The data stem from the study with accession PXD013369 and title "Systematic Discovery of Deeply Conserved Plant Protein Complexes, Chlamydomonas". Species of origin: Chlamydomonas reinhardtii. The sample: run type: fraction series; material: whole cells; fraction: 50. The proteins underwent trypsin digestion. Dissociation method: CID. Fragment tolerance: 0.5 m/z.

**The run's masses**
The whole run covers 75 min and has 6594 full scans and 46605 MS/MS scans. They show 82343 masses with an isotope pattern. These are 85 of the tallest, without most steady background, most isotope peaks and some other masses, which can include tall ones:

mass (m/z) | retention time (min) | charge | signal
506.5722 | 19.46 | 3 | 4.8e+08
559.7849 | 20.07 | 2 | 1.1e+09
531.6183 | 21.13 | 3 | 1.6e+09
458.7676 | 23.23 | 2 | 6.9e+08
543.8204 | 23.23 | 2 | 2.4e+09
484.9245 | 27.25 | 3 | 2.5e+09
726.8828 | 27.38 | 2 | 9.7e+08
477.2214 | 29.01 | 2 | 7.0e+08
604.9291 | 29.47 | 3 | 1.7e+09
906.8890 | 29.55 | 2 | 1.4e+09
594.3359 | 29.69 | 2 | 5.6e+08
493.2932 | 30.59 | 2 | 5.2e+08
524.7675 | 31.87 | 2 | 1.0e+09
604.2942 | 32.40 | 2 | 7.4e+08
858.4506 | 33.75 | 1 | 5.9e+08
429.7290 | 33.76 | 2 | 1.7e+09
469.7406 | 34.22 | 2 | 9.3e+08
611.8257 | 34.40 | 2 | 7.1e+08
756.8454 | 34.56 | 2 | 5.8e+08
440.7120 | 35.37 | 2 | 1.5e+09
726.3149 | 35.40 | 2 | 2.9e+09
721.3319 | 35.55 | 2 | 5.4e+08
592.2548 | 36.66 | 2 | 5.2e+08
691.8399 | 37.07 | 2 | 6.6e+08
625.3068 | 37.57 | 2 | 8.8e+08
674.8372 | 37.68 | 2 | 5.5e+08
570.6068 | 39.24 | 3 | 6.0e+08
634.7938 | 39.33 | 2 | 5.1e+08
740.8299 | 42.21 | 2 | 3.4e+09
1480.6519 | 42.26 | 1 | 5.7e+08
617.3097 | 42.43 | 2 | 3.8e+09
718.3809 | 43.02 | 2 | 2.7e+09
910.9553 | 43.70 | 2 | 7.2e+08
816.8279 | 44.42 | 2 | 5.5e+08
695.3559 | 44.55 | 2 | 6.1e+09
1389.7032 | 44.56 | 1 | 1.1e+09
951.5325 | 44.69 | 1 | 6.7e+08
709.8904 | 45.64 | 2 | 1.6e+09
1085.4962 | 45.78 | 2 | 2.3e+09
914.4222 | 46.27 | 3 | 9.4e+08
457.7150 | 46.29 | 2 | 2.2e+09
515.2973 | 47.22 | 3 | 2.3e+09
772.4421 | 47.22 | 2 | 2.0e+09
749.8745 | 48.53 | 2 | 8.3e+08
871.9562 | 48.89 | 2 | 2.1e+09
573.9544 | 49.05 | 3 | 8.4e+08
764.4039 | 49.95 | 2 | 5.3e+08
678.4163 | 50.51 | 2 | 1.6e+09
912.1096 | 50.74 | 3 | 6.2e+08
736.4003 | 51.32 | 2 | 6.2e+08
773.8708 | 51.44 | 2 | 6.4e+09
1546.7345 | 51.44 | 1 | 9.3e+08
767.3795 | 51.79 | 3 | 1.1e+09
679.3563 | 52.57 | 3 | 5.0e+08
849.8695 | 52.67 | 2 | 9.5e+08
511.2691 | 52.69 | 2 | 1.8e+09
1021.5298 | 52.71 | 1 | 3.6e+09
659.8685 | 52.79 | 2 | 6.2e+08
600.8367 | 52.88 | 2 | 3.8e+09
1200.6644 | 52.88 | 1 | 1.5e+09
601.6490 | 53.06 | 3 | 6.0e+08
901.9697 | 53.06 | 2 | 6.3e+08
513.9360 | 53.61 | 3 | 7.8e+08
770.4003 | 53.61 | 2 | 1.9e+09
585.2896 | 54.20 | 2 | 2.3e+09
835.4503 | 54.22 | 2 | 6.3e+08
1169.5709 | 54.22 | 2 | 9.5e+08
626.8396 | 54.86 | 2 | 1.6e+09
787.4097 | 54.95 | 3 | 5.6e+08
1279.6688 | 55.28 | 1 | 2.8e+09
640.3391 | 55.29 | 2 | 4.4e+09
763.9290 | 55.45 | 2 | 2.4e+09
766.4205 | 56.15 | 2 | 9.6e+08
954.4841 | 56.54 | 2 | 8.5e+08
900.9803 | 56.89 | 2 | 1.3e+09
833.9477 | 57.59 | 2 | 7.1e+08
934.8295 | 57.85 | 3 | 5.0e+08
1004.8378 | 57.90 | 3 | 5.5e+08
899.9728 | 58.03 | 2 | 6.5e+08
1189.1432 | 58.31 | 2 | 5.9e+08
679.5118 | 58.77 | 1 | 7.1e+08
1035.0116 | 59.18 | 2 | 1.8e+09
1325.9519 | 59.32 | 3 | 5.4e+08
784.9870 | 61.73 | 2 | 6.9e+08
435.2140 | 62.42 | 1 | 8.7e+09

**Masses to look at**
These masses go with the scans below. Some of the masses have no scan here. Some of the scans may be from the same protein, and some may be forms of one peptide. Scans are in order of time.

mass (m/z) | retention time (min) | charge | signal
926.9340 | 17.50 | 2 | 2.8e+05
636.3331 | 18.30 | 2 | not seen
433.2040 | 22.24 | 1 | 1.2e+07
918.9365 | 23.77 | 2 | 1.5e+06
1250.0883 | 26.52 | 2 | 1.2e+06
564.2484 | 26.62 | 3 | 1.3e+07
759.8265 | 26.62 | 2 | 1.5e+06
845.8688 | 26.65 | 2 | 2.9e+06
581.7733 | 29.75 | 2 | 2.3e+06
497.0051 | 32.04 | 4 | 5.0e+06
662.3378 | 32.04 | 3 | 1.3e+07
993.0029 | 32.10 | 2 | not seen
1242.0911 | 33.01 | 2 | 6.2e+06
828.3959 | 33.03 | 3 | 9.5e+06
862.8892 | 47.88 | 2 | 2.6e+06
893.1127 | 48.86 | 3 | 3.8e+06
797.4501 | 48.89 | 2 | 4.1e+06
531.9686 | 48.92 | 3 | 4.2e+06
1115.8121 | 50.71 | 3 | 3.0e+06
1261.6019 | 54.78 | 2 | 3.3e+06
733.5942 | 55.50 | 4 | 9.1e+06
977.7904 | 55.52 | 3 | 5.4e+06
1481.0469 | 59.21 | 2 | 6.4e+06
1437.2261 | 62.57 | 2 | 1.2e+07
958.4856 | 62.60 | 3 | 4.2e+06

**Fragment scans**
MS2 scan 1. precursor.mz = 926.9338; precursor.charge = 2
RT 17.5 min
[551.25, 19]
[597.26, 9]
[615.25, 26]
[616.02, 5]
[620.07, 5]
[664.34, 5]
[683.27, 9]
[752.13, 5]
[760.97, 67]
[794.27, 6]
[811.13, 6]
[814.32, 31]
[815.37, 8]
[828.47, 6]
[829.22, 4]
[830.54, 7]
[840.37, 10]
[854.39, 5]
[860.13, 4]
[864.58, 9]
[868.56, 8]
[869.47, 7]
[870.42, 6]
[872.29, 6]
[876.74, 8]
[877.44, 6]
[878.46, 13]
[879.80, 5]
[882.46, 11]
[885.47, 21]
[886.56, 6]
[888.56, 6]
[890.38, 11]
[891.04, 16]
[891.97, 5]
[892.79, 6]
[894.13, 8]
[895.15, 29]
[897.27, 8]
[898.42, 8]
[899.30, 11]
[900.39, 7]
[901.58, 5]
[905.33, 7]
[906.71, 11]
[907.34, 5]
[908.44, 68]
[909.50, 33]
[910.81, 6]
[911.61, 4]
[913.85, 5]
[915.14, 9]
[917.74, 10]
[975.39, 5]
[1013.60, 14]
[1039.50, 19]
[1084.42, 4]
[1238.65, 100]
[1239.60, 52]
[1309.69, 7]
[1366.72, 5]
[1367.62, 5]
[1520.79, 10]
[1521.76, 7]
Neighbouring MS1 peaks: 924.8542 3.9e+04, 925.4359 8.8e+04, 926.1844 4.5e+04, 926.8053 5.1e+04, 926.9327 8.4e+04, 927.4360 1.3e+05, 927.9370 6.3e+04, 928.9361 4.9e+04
First choice: AGGM(+15.99)PGGAPGAGAAPSGGSGAGPK, 90%
From: a variant or close relative of Heat shock 70 kDa protein (HSP70, P25840)
Assigned peaks:
  1238.65 y16
  760.97 y20++
  1239.60 y16 isotope
  814.32 y10
  615.25 b8
  885.47 y11
  1039.50 b14
  1013.60 y13
  882.46 y23-H2O++
  840.37 b11
  1520.79 y20
  917.74 precursor-H2O++
  597.26 b8-H2O
  897.27 b12
  815.37 y10 isotope
  1521.76 y20 isotope
  1309.69 y17
  886.56 y11 isotope
  1367.62 y18 isotope
  1366.72 y18

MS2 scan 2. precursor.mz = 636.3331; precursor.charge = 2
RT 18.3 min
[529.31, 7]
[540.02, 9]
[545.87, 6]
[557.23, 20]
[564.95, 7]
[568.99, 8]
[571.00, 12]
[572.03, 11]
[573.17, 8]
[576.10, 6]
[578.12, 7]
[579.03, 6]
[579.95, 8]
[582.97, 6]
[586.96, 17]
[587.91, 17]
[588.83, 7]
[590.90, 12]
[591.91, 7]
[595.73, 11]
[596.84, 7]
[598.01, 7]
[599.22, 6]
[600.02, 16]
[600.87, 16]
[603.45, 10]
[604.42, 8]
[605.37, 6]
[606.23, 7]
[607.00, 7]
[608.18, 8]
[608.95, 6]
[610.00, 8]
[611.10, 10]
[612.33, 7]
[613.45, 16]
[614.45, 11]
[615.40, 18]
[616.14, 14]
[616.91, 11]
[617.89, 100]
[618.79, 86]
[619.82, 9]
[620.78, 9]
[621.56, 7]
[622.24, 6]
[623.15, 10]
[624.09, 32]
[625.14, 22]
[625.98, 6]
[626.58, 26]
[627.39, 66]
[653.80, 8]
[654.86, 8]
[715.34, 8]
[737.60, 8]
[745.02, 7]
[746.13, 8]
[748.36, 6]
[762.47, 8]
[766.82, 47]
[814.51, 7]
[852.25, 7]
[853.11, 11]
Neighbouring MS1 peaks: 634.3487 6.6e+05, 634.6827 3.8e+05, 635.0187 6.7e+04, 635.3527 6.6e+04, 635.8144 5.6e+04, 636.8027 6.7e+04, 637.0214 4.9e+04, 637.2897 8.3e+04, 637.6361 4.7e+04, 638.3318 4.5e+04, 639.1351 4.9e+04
First choice: LTAATEQPSTPR, 90%
From: EF-hand domain-containing protein (CHLRE_02g141700v5, A0A2K3E450)
Assigned peaks:
  627.39 precursor-H2O++
  557.23 y5
  715.34 b7
  579.95 y11++

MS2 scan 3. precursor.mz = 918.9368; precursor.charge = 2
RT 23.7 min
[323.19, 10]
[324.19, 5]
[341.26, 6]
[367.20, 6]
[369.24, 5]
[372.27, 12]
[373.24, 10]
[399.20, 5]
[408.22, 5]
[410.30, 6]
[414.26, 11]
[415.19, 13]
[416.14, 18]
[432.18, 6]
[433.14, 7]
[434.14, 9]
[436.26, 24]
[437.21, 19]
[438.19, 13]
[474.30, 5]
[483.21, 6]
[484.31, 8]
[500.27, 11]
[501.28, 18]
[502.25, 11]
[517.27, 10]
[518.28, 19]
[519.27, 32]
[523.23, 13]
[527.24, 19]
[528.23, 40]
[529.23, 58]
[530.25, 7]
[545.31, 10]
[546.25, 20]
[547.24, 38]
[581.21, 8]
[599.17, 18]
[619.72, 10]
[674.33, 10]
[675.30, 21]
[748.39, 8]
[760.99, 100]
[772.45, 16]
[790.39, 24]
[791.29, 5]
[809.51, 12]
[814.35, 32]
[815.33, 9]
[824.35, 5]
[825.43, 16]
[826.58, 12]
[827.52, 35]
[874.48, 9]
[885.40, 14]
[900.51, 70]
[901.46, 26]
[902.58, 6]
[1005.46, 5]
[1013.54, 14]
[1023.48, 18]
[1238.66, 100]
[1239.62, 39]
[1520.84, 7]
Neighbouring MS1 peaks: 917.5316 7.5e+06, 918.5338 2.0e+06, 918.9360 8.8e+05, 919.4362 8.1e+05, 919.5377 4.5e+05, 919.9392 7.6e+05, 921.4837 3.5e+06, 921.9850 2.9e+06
Relative to scan 1, the neutral mass is about 15.99 Da lighter. Recurring here: scan 1's y10, y11, y13, y16, y20 and y20++. Moved by the same mass: scan 1's b8 to 599.17, b11 to 824.35, b14 to 1023.48.
First choice: AGGMPGGAPGAGAAPSGGSGAGPK, 90%
From: a variant or close relative of Heat shock 70 kDa protein (HSP70, P25840)
Assigned peaks:
  760.99 y20++
  1238.66 y16
  528.23 b7
  1239.62 y16 isotope
  814.35 y10
  1023.48 b14
  599.17 b8
  885.40 y11
  1013.54 y13
  372.27 y4
  414.26 b5
  500.27 a7
  619.72 y16++
  874.48 y23-H2O++
  815.33 y10 isotope
  581.21 b8-H2O
  1520.84 y20
  1005.46 b14-H2O
  824.35 b11

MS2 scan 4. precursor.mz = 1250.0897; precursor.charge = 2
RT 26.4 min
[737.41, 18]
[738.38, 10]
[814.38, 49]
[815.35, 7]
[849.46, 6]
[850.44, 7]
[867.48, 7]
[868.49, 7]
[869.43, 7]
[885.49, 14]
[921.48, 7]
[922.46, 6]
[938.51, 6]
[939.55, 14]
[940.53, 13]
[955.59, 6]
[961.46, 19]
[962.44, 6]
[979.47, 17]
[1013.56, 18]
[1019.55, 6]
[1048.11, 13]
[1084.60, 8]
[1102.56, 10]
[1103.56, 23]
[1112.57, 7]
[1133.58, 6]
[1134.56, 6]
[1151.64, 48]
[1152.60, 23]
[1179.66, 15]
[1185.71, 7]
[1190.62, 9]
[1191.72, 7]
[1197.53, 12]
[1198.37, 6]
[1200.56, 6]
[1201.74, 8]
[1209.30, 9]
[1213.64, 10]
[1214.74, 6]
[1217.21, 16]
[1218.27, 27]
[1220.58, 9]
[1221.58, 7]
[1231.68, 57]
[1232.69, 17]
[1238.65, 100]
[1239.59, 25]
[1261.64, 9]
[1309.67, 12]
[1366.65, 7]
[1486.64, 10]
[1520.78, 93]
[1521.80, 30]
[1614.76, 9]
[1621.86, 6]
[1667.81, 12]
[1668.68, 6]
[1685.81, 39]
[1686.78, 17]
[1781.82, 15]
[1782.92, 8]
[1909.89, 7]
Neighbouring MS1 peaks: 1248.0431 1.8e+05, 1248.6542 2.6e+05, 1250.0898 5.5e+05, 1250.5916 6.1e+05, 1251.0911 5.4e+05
Relative to scan 1, the neutral mass is about 646.31 Da heavier. The peaks in common include that scan's y11, y13, y16, y17, y18 and y20. Shifted by that mass: scan 1's b8 to 1261.64 (b15 here), b11 to 1486.64 (b18 here), b14 to 1685.81 (b21 here).
First choice: LYQGGAGAGGM(+15.99)PGGAPGAGAAPSGGSGAGPK, 90%
From: a variant or close relative of Heat shock 70 kDa protein (HSP70, P25840)
Assigned peaks:
  1238.65 y16
  1520.78 y20
  814.38 y10 or b10-H2O
  1685.81 b21
  1521.80 y20 isotope
  1239.59 y16 isotope
  961.46 b11-H2O
  1013.56 y13
  979.47 b11
  1686.78 b21 isotope
  1781.82 y23
  885.49 y11
  939.55 y12-NH3
  1048.11 y28++
  1667.81 y21 or b21-H2O
  1309.67 y17
  1486.64 b18
  1614.76 b20
  1220.58 y16-H2O
  1261.64 b15
  1190.62 b14
  1084.60 y14
  867.48 y11-H2O
  1191.72 b14 isotope
  1366.65 y18
  955.59 y25++
  938.51 y12-H2O
  1019.55 y27++
  1133.58 b13

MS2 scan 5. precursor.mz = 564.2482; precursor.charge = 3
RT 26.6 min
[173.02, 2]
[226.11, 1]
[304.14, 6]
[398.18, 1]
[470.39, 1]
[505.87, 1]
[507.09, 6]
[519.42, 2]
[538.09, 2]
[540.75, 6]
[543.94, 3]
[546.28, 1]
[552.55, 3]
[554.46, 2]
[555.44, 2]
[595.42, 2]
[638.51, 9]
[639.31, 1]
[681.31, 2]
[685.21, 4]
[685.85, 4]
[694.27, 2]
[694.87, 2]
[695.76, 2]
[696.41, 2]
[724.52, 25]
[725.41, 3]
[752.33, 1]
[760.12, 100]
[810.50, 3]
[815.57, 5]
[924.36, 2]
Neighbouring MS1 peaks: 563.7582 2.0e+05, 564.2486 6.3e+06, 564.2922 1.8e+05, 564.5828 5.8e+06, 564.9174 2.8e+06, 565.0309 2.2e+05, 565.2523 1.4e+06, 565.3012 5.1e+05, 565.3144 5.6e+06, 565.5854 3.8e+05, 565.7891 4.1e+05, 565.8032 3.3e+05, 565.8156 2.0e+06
First choice: ATAGDTHLGGEDFDER, 99%
From: Heat shock 70 kDa protein (HSP70, P25840)
Assigned peaks:
  760.12 y14++
  724.52 y13++
  638.51 y11++
  540.75 y15+++
  507.09 y14+++
  304.14 y2
  685.21 b14-H2O++
  924.36 y8

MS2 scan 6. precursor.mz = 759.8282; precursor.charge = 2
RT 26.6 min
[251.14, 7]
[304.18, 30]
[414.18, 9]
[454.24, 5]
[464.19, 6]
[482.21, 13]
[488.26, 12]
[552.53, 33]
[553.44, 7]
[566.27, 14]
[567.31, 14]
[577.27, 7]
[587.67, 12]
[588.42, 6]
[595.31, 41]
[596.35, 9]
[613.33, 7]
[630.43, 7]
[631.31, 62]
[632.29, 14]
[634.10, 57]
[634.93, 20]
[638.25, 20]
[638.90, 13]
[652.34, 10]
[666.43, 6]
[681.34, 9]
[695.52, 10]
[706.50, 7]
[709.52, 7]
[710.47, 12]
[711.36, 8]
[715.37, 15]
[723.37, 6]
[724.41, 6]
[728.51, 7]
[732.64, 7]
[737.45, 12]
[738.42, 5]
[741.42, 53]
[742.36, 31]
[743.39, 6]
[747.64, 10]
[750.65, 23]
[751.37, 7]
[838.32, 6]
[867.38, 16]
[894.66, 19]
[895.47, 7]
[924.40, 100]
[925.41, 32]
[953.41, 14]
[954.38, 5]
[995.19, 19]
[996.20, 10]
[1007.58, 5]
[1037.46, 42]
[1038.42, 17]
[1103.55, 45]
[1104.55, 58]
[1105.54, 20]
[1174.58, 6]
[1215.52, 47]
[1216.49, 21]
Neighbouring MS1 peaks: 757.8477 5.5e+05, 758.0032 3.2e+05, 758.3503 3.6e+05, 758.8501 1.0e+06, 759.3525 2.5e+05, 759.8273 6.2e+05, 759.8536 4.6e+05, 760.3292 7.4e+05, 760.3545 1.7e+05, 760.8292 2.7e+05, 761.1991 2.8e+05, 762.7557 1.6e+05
Compared with scan 5, this peptide measures about 172.08 Da lighter. The two peak together, so the shorter may have broken off the longer in the ion source. Shared peaks include that scan's y2, y8 and y11++.
First choice: AGDTHLGGEDFDER, 99%
From: Heat shock 70 kDa protein (HSP70, P25840)
Assigned peaks:
  924.40 y8
  1215.52 b12
  1037.46 y9
  595.31 b6
  925.41 y8 isotope
  304.18 y2
  750.65 precursor-H2O++
  1216.49 b12 isotope
  638.25 y11++
  1038.42 y9 isotope
  867.38 y7
  715.37 y13-H2O++
  567.31 a6
  566.27 y4
  953.41 b10
  482.21 b5
  652.34 b7
  596.35 b6 isotope
  681.34 y5
  577.27 b6-H2O
  709.52 b8
  838.32 b9
  464.19 b5-H2O
  1174.58 y10
  454.24 a5
  954.38 b10 isotope

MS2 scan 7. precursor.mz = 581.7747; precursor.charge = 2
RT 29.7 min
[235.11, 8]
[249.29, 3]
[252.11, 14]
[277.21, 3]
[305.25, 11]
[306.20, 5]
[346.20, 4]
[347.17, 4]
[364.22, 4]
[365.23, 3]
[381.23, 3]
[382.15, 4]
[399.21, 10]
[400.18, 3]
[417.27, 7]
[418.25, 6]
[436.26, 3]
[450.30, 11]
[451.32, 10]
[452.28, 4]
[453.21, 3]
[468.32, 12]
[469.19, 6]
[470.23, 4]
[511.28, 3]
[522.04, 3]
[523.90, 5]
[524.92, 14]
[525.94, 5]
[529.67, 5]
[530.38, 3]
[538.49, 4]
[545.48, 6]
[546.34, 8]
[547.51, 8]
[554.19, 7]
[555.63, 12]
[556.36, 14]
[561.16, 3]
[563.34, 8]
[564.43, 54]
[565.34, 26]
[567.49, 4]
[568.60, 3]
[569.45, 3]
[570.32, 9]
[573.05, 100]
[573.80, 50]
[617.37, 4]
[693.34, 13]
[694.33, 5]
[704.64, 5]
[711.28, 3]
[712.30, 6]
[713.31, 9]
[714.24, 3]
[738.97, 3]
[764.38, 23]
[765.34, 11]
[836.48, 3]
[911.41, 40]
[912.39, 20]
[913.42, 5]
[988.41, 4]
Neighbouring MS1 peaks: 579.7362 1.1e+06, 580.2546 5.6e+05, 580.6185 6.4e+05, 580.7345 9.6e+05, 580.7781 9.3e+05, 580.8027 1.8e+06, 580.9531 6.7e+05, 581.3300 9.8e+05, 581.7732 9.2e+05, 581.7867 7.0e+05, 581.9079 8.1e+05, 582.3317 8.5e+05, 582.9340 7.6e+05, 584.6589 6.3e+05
First choice: NHFANEFQR, 99%
From: Heat shock 70 kDa protein (HSP70, P25840)
Assigned peaks:
  573.05 precursor-H2O++
  911.41 y7
  764.38 y6
  912.39 y7 isotope
  524.92 y8++
  252.11 b2
  693.34 y5
  450.30 y3
  765.34 y6 isotope
  399.21 b3
  713.31 b6
  235.11 b2-NH3
  694.33 y5 isotope
  347.17 y5++
  382.15 b3-NH3
  988.41 b8
  470.23 b4
  381.23 b3-H2O
  714.24 b6 isotope
  400.18 b3 isotope

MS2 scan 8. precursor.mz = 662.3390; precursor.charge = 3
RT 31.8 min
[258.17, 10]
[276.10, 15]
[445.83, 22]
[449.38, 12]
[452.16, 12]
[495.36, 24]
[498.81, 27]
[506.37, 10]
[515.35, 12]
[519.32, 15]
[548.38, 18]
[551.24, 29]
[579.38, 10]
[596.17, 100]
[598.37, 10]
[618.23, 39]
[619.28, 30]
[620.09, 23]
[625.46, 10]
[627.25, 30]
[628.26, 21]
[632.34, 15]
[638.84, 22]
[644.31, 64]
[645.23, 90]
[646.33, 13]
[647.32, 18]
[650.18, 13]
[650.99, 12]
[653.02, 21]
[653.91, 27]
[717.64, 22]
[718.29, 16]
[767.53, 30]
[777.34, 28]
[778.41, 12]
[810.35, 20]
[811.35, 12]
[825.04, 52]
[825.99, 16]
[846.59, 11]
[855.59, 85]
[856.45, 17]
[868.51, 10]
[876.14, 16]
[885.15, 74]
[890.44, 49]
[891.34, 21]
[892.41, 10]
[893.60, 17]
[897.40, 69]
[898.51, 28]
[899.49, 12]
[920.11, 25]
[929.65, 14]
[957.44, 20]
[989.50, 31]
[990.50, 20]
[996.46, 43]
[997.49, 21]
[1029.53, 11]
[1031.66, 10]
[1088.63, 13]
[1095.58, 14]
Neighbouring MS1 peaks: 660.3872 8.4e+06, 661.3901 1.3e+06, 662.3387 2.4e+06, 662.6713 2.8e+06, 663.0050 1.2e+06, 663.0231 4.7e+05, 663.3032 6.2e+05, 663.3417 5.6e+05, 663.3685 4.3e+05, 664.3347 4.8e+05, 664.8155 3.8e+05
First choice: AGAHDVPEIVVSYKNEEK, 99%
From: Heat shock 70 kDa protein (HSP70, P25840)
Assigned peaks:
  596.17 y15+++
  855.59 b16++
  897.40 y7
  825.04 y14++
  890.44 b9
  996.46 y8
  989.50 b10
  767.53 y13++
  551.24 b6
  898.51 y7 isotope
  777.34 b8
  498.81 y8++
  920.11 b17++ or y16-H2O++
  495.36 b10++
  445.83 b9++
  997.49 y8 isotope
  891.34 b9 isotope
  957.44 y17++
  810.35 y6
  990.50 b10 isotope
  647.32 y5
  548.38 y9++
  893.60 y15++
  519.32 y4
  276.10 y2
  1095.58 y9
  1088.63 b11
  811.35 y6 isotope
  452.16 b5
  449.38 y7++
  778.41 b8 isotope
  846.59 b16-H2O++
  258.17 y2-H2O
  579.38 b12-H2O++

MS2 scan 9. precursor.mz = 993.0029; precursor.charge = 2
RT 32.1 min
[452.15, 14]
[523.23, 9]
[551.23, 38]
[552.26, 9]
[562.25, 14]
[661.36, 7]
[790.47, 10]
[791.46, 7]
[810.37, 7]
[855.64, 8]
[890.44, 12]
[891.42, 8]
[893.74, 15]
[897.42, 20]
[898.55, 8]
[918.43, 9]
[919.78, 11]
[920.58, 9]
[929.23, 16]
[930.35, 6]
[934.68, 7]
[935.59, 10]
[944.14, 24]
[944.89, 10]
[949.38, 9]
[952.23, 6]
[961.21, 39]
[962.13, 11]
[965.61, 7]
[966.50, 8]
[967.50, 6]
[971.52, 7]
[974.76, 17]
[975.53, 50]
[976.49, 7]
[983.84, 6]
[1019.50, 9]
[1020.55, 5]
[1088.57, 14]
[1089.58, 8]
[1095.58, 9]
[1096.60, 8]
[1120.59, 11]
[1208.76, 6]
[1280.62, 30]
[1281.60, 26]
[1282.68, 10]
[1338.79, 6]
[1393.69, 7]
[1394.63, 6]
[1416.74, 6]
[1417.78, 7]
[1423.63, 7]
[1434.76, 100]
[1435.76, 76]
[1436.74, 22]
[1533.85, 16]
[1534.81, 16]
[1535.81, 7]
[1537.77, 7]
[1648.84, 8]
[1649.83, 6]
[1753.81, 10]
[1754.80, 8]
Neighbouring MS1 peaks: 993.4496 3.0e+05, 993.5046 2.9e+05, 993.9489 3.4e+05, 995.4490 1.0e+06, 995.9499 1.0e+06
Same neutral mass as scan 8, in a different charge state and at about the same time. Shared peaks include that scan's b5, b6, b9, b11, y6, y7, y9 and y15++.
First choice: AGAHDVPEIVVSYKNEEK, 99%
From: Heat shock 70 kDa protein (HSP70, P25840)
Assigned peaks:
  1434.76 y12
  1435.76 y12 isotope
  551.23 b6
  897.42 y7
  929.23 y16++
  1533.85 y13
  1534.81 y13 isotope
  893.74 y15++
  1088.57 b11
  452.15 b5
  890.44 b9
  523.23 a6
  1095.58 y9
  552.26 b6 isotope
  1089.58 b11 isotope
  1648.84 y14
  1096.60 y9 isotope
  898.55 y7 isotope
  891.42 b9 isotope
  1417.78 y12-NH3
  810.37 y6
  971.52 b10-H2O
  1649.83 y14 isotope
  1208.76 y10
  1338.79 b13
  1416.74 y12-H2O

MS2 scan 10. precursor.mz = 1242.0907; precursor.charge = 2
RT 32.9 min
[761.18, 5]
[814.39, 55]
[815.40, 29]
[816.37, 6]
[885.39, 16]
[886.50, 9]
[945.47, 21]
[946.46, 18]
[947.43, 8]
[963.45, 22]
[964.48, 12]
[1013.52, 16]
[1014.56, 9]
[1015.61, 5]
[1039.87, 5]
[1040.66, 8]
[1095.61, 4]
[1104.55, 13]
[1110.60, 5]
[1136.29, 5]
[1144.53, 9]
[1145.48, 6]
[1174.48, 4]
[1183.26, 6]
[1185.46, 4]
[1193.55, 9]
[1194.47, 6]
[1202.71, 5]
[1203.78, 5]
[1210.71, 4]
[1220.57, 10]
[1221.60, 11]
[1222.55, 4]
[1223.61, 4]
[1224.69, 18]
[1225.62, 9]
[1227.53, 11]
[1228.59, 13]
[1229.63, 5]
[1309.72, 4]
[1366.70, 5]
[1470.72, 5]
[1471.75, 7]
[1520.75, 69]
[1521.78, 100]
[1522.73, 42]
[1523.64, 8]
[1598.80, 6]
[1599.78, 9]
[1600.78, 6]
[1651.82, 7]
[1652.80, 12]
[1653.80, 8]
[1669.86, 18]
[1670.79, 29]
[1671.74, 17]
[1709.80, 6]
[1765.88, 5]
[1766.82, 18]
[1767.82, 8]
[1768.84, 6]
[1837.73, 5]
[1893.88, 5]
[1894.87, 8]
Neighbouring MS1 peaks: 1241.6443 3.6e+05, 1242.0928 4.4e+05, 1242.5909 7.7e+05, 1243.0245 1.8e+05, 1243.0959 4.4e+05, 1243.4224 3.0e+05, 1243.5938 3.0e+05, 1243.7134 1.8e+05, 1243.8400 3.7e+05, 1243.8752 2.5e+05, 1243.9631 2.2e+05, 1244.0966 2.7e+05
Compared with scan 4, the neutral mass is about 16.00 Da lighter. Shared peaks include scan 4's y11, y13, y17, y18 and y20. Moved by the same mass: that scan's b11 to 963.45, b14 to 1174.48, b18 to 1470.72, b20 to 1598.80, b21 to 1669.86.
First choice: LYQGGAGAGGMPGGAPGAGAAPSGGSGAGPK, 90%
From: a variant or close relative of Heat shock 70 kDa protein (HSP70, P25840)
Assigned peaks:
  1520.75 y20
  814.39 y10
  963.45 b11
  945.47 b11-H2O
  1766.82 b22
  1669.86 b21
  885.39 y11
  1013.52 y13
  1228.59 b15-NH3
  964.48 b11 isotope
  1652.80 b21-NH3
  1221.60 y16-NH3
  1227.53 b15-H2O
  1220.57 y16-H2O
  886.50 y11 isotope
  1014.56 y13 isotope
  1767.82 b22 isotope
  1653.80 b21-NH3 isotope
  1598.80 b20
  1229.63 b15-NH3 isotope
  1765.88 y23
  1470.72 b18
  1366.70 y18
  1185.46 y30++
  1174.48 b14
  1309.72 y17
  1222.55 y16-NH3 isotope

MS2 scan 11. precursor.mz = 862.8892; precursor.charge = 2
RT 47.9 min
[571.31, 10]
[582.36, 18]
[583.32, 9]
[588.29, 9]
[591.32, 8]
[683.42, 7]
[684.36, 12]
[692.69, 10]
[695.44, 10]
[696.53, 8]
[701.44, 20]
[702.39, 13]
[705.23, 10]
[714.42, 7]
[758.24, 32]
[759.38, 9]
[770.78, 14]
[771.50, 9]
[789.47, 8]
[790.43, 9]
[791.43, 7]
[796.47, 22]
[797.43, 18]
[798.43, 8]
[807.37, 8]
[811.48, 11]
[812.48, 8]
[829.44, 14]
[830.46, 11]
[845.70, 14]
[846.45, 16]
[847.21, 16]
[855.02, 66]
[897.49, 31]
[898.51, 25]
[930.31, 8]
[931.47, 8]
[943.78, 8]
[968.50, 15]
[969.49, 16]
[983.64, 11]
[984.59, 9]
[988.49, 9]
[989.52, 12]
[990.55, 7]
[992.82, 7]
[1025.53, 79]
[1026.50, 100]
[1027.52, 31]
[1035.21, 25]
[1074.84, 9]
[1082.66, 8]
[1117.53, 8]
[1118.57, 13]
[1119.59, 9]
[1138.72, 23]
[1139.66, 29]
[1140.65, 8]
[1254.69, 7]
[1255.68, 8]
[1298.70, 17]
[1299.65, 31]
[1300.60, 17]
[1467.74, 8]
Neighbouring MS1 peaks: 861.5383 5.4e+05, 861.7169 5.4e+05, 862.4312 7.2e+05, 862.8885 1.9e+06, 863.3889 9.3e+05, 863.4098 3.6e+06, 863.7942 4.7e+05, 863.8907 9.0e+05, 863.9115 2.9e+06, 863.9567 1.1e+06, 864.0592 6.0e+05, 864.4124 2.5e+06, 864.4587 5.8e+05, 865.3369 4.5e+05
First choice: unassigned

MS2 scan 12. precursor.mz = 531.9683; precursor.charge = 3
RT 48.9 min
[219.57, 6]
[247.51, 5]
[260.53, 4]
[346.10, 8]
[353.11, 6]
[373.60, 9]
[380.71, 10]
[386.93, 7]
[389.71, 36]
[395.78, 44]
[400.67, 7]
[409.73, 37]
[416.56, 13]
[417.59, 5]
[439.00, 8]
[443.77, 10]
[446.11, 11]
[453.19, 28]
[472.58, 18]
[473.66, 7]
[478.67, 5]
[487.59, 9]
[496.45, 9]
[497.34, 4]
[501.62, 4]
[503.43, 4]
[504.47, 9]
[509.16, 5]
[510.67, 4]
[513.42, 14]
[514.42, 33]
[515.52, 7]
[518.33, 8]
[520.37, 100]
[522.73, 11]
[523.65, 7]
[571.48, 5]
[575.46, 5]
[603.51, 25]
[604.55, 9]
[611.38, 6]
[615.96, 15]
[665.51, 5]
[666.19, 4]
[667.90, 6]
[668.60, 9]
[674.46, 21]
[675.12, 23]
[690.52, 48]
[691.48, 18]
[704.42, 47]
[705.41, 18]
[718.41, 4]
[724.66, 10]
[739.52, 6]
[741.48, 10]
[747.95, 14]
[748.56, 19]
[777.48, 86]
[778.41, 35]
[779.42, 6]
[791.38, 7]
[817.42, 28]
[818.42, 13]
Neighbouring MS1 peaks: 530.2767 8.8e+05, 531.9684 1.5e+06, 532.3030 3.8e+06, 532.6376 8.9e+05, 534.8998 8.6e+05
First choice: VFKAEEISSMVLIK, 99%
From: Heat shock 70 kDa protein (HSP70, P25840)
Assigned peaks:
  777.48 y7
  690.52 y6
  704.42 b6
  389.71 y7++
  778.41 y7 isotope
  817.42 b7
  453.19 b8++
  603.51 y5
  674.46 y12++
  472.58 y4
  705.41 b6 isotope
  691.48 y6 isotope
  747.95 y13++
  818.42 b7 isotope
  446.11 y8++ or b4
  724.66 b13++
  604.55 y5 isotope
  496.45 b9++
  473.66 y4 isotope
  611.38 b11++
  667.90 b12++
  575.46 b5

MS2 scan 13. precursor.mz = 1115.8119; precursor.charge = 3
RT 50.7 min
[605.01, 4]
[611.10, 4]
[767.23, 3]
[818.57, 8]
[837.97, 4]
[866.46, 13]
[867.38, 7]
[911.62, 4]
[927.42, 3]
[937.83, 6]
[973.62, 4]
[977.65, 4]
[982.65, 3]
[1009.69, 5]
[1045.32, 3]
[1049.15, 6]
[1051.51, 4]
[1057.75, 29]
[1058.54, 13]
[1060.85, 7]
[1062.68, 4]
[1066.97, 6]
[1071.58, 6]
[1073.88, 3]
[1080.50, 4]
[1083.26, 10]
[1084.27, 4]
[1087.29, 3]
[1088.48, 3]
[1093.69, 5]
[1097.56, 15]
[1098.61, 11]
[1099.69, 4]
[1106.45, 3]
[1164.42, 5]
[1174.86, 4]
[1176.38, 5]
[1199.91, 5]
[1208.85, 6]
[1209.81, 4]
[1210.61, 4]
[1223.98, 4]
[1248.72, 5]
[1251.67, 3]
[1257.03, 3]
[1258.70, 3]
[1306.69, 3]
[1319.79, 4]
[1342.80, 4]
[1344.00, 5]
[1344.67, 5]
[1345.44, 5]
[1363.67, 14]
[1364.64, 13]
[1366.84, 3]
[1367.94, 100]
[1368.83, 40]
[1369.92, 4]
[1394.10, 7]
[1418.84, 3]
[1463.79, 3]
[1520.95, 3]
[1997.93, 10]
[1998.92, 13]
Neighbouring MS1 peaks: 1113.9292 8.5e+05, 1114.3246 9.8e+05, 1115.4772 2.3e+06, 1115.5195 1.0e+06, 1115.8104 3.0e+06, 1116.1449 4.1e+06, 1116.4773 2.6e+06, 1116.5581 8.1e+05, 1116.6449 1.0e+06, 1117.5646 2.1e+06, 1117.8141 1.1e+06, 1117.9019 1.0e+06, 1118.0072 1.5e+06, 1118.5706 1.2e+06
First choice: not identified

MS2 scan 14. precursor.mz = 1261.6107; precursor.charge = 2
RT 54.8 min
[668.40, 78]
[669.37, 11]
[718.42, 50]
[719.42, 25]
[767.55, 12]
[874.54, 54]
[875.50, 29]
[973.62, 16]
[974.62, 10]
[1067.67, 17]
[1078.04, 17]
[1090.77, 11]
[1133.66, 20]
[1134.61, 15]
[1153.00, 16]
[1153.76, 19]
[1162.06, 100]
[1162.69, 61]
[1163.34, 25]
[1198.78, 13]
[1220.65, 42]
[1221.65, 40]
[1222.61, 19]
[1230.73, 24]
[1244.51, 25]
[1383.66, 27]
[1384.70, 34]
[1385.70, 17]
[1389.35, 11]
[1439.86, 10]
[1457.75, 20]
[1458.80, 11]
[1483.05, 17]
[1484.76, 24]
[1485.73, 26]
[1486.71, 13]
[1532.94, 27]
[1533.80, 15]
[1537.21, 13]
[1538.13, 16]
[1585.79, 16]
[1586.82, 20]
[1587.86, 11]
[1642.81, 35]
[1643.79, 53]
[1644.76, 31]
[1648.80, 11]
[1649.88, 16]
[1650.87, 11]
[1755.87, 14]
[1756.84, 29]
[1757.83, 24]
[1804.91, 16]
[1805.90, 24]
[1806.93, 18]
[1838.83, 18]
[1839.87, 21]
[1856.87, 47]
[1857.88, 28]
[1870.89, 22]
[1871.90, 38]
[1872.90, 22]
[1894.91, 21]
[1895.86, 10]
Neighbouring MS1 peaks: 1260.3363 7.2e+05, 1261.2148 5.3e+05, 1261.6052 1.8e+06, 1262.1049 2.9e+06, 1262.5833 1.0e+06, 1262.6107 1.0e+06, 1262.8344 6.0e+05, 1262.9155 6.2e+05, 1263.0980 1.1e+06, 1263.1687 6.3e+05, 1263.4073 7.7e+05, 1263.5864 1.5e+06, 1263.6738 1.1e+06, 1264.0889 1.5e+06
First choice: EAPAIGIDLGTTYSC(+57.02)VGVWQNDR, 90%
From: Heat shock 70 kDa protein (HSP70, P25840)
Assigned peaks:
  1162.06 y21++
  874.54 y7
  718.42 y5
  1220.65 y10
  1642.81 y14
  875.50 y7 isotope
  1383.66 y11
  1485.73 y12 isotope
  719.42 y5 isotope
  1484.76 y12
  1870.89 y16
  1133.66 y9
  1585.79 y13
  973.62 y8
  1804.91 b18
  1134.61 y9 isotope
  1755.87 y15
  767.55 b8
  1648.80 b16
  974.62 y8 isotope

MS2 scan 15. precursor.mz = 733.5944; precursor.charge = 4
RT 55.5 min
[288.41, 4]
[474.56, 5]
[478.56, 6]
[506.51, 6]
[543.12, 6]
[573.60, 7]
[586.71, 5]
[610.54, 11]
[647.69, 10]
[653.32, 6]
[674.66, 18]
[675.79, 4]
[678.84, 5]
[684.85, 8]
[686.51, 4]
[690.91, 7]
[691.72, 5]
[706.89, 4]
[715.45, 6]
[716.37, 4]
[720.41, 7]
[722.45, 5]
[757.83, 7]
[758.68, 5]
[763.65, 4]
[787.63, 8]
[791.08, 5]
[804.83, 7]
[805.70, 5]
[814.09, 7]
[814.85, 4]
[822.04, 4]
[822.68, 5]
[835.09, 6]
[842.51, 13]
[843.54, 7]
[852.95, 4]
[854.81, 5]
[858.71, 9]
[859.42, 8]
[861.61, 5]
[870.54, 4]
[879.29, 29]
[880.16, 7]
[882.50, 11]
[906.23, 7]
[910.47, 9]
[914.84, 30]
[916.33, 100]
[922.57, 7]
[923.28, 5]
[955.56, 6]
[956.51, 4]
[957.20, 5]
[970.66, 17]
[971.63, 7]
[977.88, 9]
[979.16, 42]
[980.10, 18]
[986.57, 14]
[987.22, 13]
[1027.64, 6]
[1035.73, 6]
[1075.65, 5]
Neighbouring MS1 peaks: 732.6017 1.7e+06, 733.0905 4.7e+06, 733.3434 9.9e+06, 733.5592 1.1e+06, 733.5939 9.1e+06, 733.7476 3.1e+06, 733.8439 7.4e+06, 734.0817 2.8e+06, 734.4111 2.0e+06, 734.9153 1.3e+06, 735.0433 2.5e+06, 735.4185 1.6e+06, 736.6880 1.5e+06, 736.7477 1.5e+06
First choice: ALTAAMDWLEANQM(+15.99)AEVEEFEHHLK isolated at M+2, 75%; ALTAAMDWLEAN(+0.98)QM(+15.99)AEVEEFEHHLK isolated at M+1, 5%
The 1 Da shift has two readings: isotope or deamidation.
From: Heat shock 70 kDa protein (HSP70, P25840), if the peptide is right
Assigned peaks for the first candidate:
  979.16 y16++
  914.84 y15++
  879.29 y14++
  987.22 b18-H2O++
  842.51 b8-H2O
  858.71 y21+++
  843.54 b8-H2O isotope
  757.83 y12++
  1035.73 y17++
  822.04 y13++

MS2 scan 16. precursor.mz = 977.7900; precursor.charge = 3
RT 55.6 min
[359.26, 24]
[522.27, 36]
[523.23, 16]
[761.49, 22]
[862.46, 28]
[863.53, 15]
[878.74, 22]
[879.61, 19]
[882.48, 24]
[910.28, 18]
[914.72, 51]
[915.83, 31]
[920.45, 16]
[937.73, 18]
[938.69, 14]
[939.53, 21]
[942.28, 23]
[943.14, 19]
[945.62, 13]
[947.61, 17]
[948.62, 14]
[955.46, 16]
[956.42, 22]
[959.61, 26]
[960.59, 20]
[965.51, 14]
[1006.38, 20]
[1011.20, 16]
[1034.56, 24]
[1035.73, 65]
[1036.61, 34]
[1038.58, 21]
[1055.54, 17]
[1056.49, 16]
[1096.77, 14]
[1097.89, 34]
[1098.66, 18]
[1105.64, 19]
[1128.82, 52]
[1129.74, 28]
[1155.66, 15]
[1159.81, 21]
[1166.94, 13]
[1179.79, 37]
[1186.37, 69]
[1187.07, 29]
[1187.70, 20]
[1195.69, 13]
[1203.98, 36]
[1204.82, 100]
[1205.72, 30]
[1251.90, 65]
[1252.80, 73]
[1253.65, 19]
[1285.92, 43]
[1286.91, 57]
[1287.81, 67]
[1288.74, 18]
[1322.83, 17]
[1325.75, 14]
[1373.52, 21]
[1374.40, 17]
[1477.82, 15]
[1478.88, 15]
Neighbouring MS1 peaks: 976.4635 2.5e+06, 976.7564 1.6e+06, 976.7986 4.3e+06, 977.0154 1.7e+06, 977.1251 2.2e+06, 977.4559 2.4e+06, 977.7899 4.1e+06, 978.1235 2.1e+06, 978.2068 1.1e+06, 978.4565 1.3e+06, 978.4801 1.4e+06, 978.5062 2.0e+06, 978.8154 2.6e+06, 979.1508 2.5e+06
First choice: ALTAAMDWLEANQM(+15.99)AEVEEFEHHLK isolated at M+2, 80%; ALTAAMDWLEAN(+0.98)QM(+15.99)AEVEEFEHHLK isolated at M+1, 10%
The 1 Da shift has two readings: isotope or deamidation.
From: Heat shock 70 kDa protein (HSP70, P25840)
Assigned peaks for the first candidate:
  1186.37 y19++
  1035.73 y17++
  1251.90 y20++
  1286.91 y21++
  1128.82 y18++
  914.72 y15++
  1373.52 y23++
  939.53 y7
  1322.83 y22++
  955.46 b9-H2O

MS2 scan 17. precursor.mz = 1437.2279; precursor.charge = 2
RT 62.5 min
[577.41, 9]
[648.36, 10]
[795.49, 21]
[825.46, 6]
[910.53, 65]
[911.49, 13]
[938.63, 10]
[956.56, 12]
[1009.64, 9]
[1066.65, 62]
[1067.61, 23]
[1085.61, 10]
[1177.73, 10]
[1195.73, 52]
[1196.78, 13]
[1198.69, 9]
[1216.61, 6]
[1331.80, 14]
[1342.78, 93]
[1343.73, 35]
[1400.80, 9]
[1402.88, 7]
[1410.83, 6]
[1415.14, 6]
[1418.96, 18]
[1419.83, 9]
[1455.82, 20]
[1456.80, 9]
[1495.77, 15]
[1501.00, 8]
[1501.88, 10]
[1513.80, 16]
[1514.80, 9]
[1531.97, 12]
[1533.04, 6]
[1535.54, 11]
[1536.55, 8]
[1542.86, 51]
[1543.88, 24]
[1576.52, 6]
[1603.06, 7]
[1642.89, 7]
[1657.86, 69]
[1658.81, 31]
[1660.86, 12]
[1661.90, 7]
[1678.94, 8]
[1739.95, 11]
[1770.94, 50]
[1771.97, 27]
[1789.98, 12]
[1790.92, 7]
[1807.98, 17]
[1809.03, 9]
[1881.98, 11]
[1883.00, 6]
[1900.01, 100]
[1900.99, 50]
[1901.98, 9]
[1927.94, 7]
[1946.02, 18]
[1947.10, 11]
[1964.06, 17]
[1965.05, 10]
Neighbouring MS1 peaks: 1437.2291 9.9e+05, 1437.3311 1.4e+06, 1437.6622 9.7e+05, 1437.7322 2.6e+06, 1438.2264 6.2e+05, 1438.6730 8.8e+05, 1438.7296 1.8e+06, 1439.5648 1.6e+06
First choice: TLSSAAQTTIELDSLFEGVDFATSITR, 99%
From: Heat shock 70 kDa protein (HSP70, P25840)
Assigned peaks:
  1900.01 y17
  1342.78 y12
  1657.86 y15
  910.53 y8
  1066.65 y10
  1195.73 y11
  1542.86 y14
  1770.94 y16
  1900.99 y17 isotope
  1343.73 y12 isotope
  1658.81 y15 isotope
  1771.97 y16 isotope
  1543.88 y14 isotope
  1067.61 y10 isotope
  795.49 y7
  1455.82 y13
  1946.02 b19-H2O
  1807.98 b17
  1964.06 b19
  1513.80 b15-H2O
  1331.80 b13
  911.49 y8 isotope
  1196.78 y11 isotope
  1789.98 b17-H2O
  956.56 b10-H2O
  1660.86 b16-H2O
  1531.97 b15
  1881.98 y17-H2O
  1947.10 b19-H2O isotope
  1965.05 b19 isotope
  1085.61 b11-H2O
  1177.73 y11-H2O
  648.36 y6
  1809.03 b17 isotope
  577.41 y5
  1009.64 y9
  1400.80 b14-H2O
  1456.80 y13 isotope
  1198.69 b12-H2O
  1678.94 b16
  1216.61 b12
  1533.04 b15 isotope

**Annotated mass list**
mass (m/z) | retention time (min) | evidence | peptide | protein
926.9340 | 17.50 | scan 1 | AGGM(+15.99)PGGAPGAGAAPSGGSGAGPK | a variant or close relative of HSP70
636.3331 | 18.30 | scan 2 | LTAATEQPSTPR | EF-hand domain-containing protein (A0A2K3E450)
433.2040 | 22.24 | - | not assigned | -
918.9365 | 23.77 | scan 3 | AGGMPGGAPGAGAAPSGGSGAGPK | a variant or close relative of HSP70
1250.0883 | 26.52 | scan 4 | LYQGGAGAGGM(+15.99)PGGAPGAGAAPSGGSGAGPK | a variant or close relative of HSP70
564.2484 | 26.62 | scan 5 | ATAGDTHLGGEDFDER | HSP70
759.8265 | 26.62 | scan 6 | AGDTHLGGEDFDER | HSP70
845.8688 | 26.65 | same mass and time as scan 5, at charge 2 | ATAGDTHLGGEDFDER | HSP70
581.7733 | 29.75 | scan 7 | NHFANEFQR | HSP70
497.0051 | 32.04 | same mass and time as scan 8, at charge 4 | AGAHDVPEIVVSYKNEEK | HSP70
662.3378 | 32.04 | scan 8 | AGAHDVPEIVVSYKNEEK | HSP70
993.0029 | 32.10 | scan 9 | AGAHDVPEIVVSYKNEEK | HSP70
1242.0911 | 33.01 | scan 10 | LYQGGAGAGGMPGGAPGAGAAPSGGSGAGPK | a variant or close relative of HSP70
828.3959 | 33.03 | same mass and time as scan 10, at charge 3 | LYQGGAGAGGMPGGAPGAGAAPSGGSGAGPK | a variant or close relative of HSP70
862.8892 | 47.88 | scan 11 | not assigned | -
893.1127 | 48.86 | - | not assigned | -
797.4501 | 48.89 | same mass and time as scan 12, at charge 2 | VFKAEEISSMVLIK | HSP70
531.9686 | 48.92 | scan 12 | VFKAEEISSMVLIK | HSP70
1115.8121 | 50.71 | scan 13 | not assigned | -
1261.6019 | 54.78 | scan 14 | EAPAIGIDLGTTYSC(+57.02)VGVWQNDR | HSP70
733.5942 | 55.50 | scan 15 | ALTAAMDWLEANQM(+15.99)AEVEEFEHHLK isolated at M+2 (uncertain) | HSP70, if the peptide is right
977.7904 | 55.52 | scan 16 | ALTAAMDWLEANQM(+15.99)AEVEEFEHHLK isolated at M+2 (uncertain) | HSP70
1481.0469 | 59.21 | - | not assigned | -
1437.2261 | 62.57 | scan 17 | TLSSAAQTTIELDSLFEGVDFATSITR | HSP70
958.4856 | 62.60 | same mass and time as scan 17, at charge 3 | TLSSAAQTTIELDSLFEGVDFATSITR | HSP70

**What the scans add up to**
- Scans 1, 3, 4, 5, 6, 7, 8, 9, 10, 12, 14, 16 and 17: 10 peptides of Heat shock 70 kDa protein (HSP70, P25840) or of its close relatives. Scan 15 may belong here too.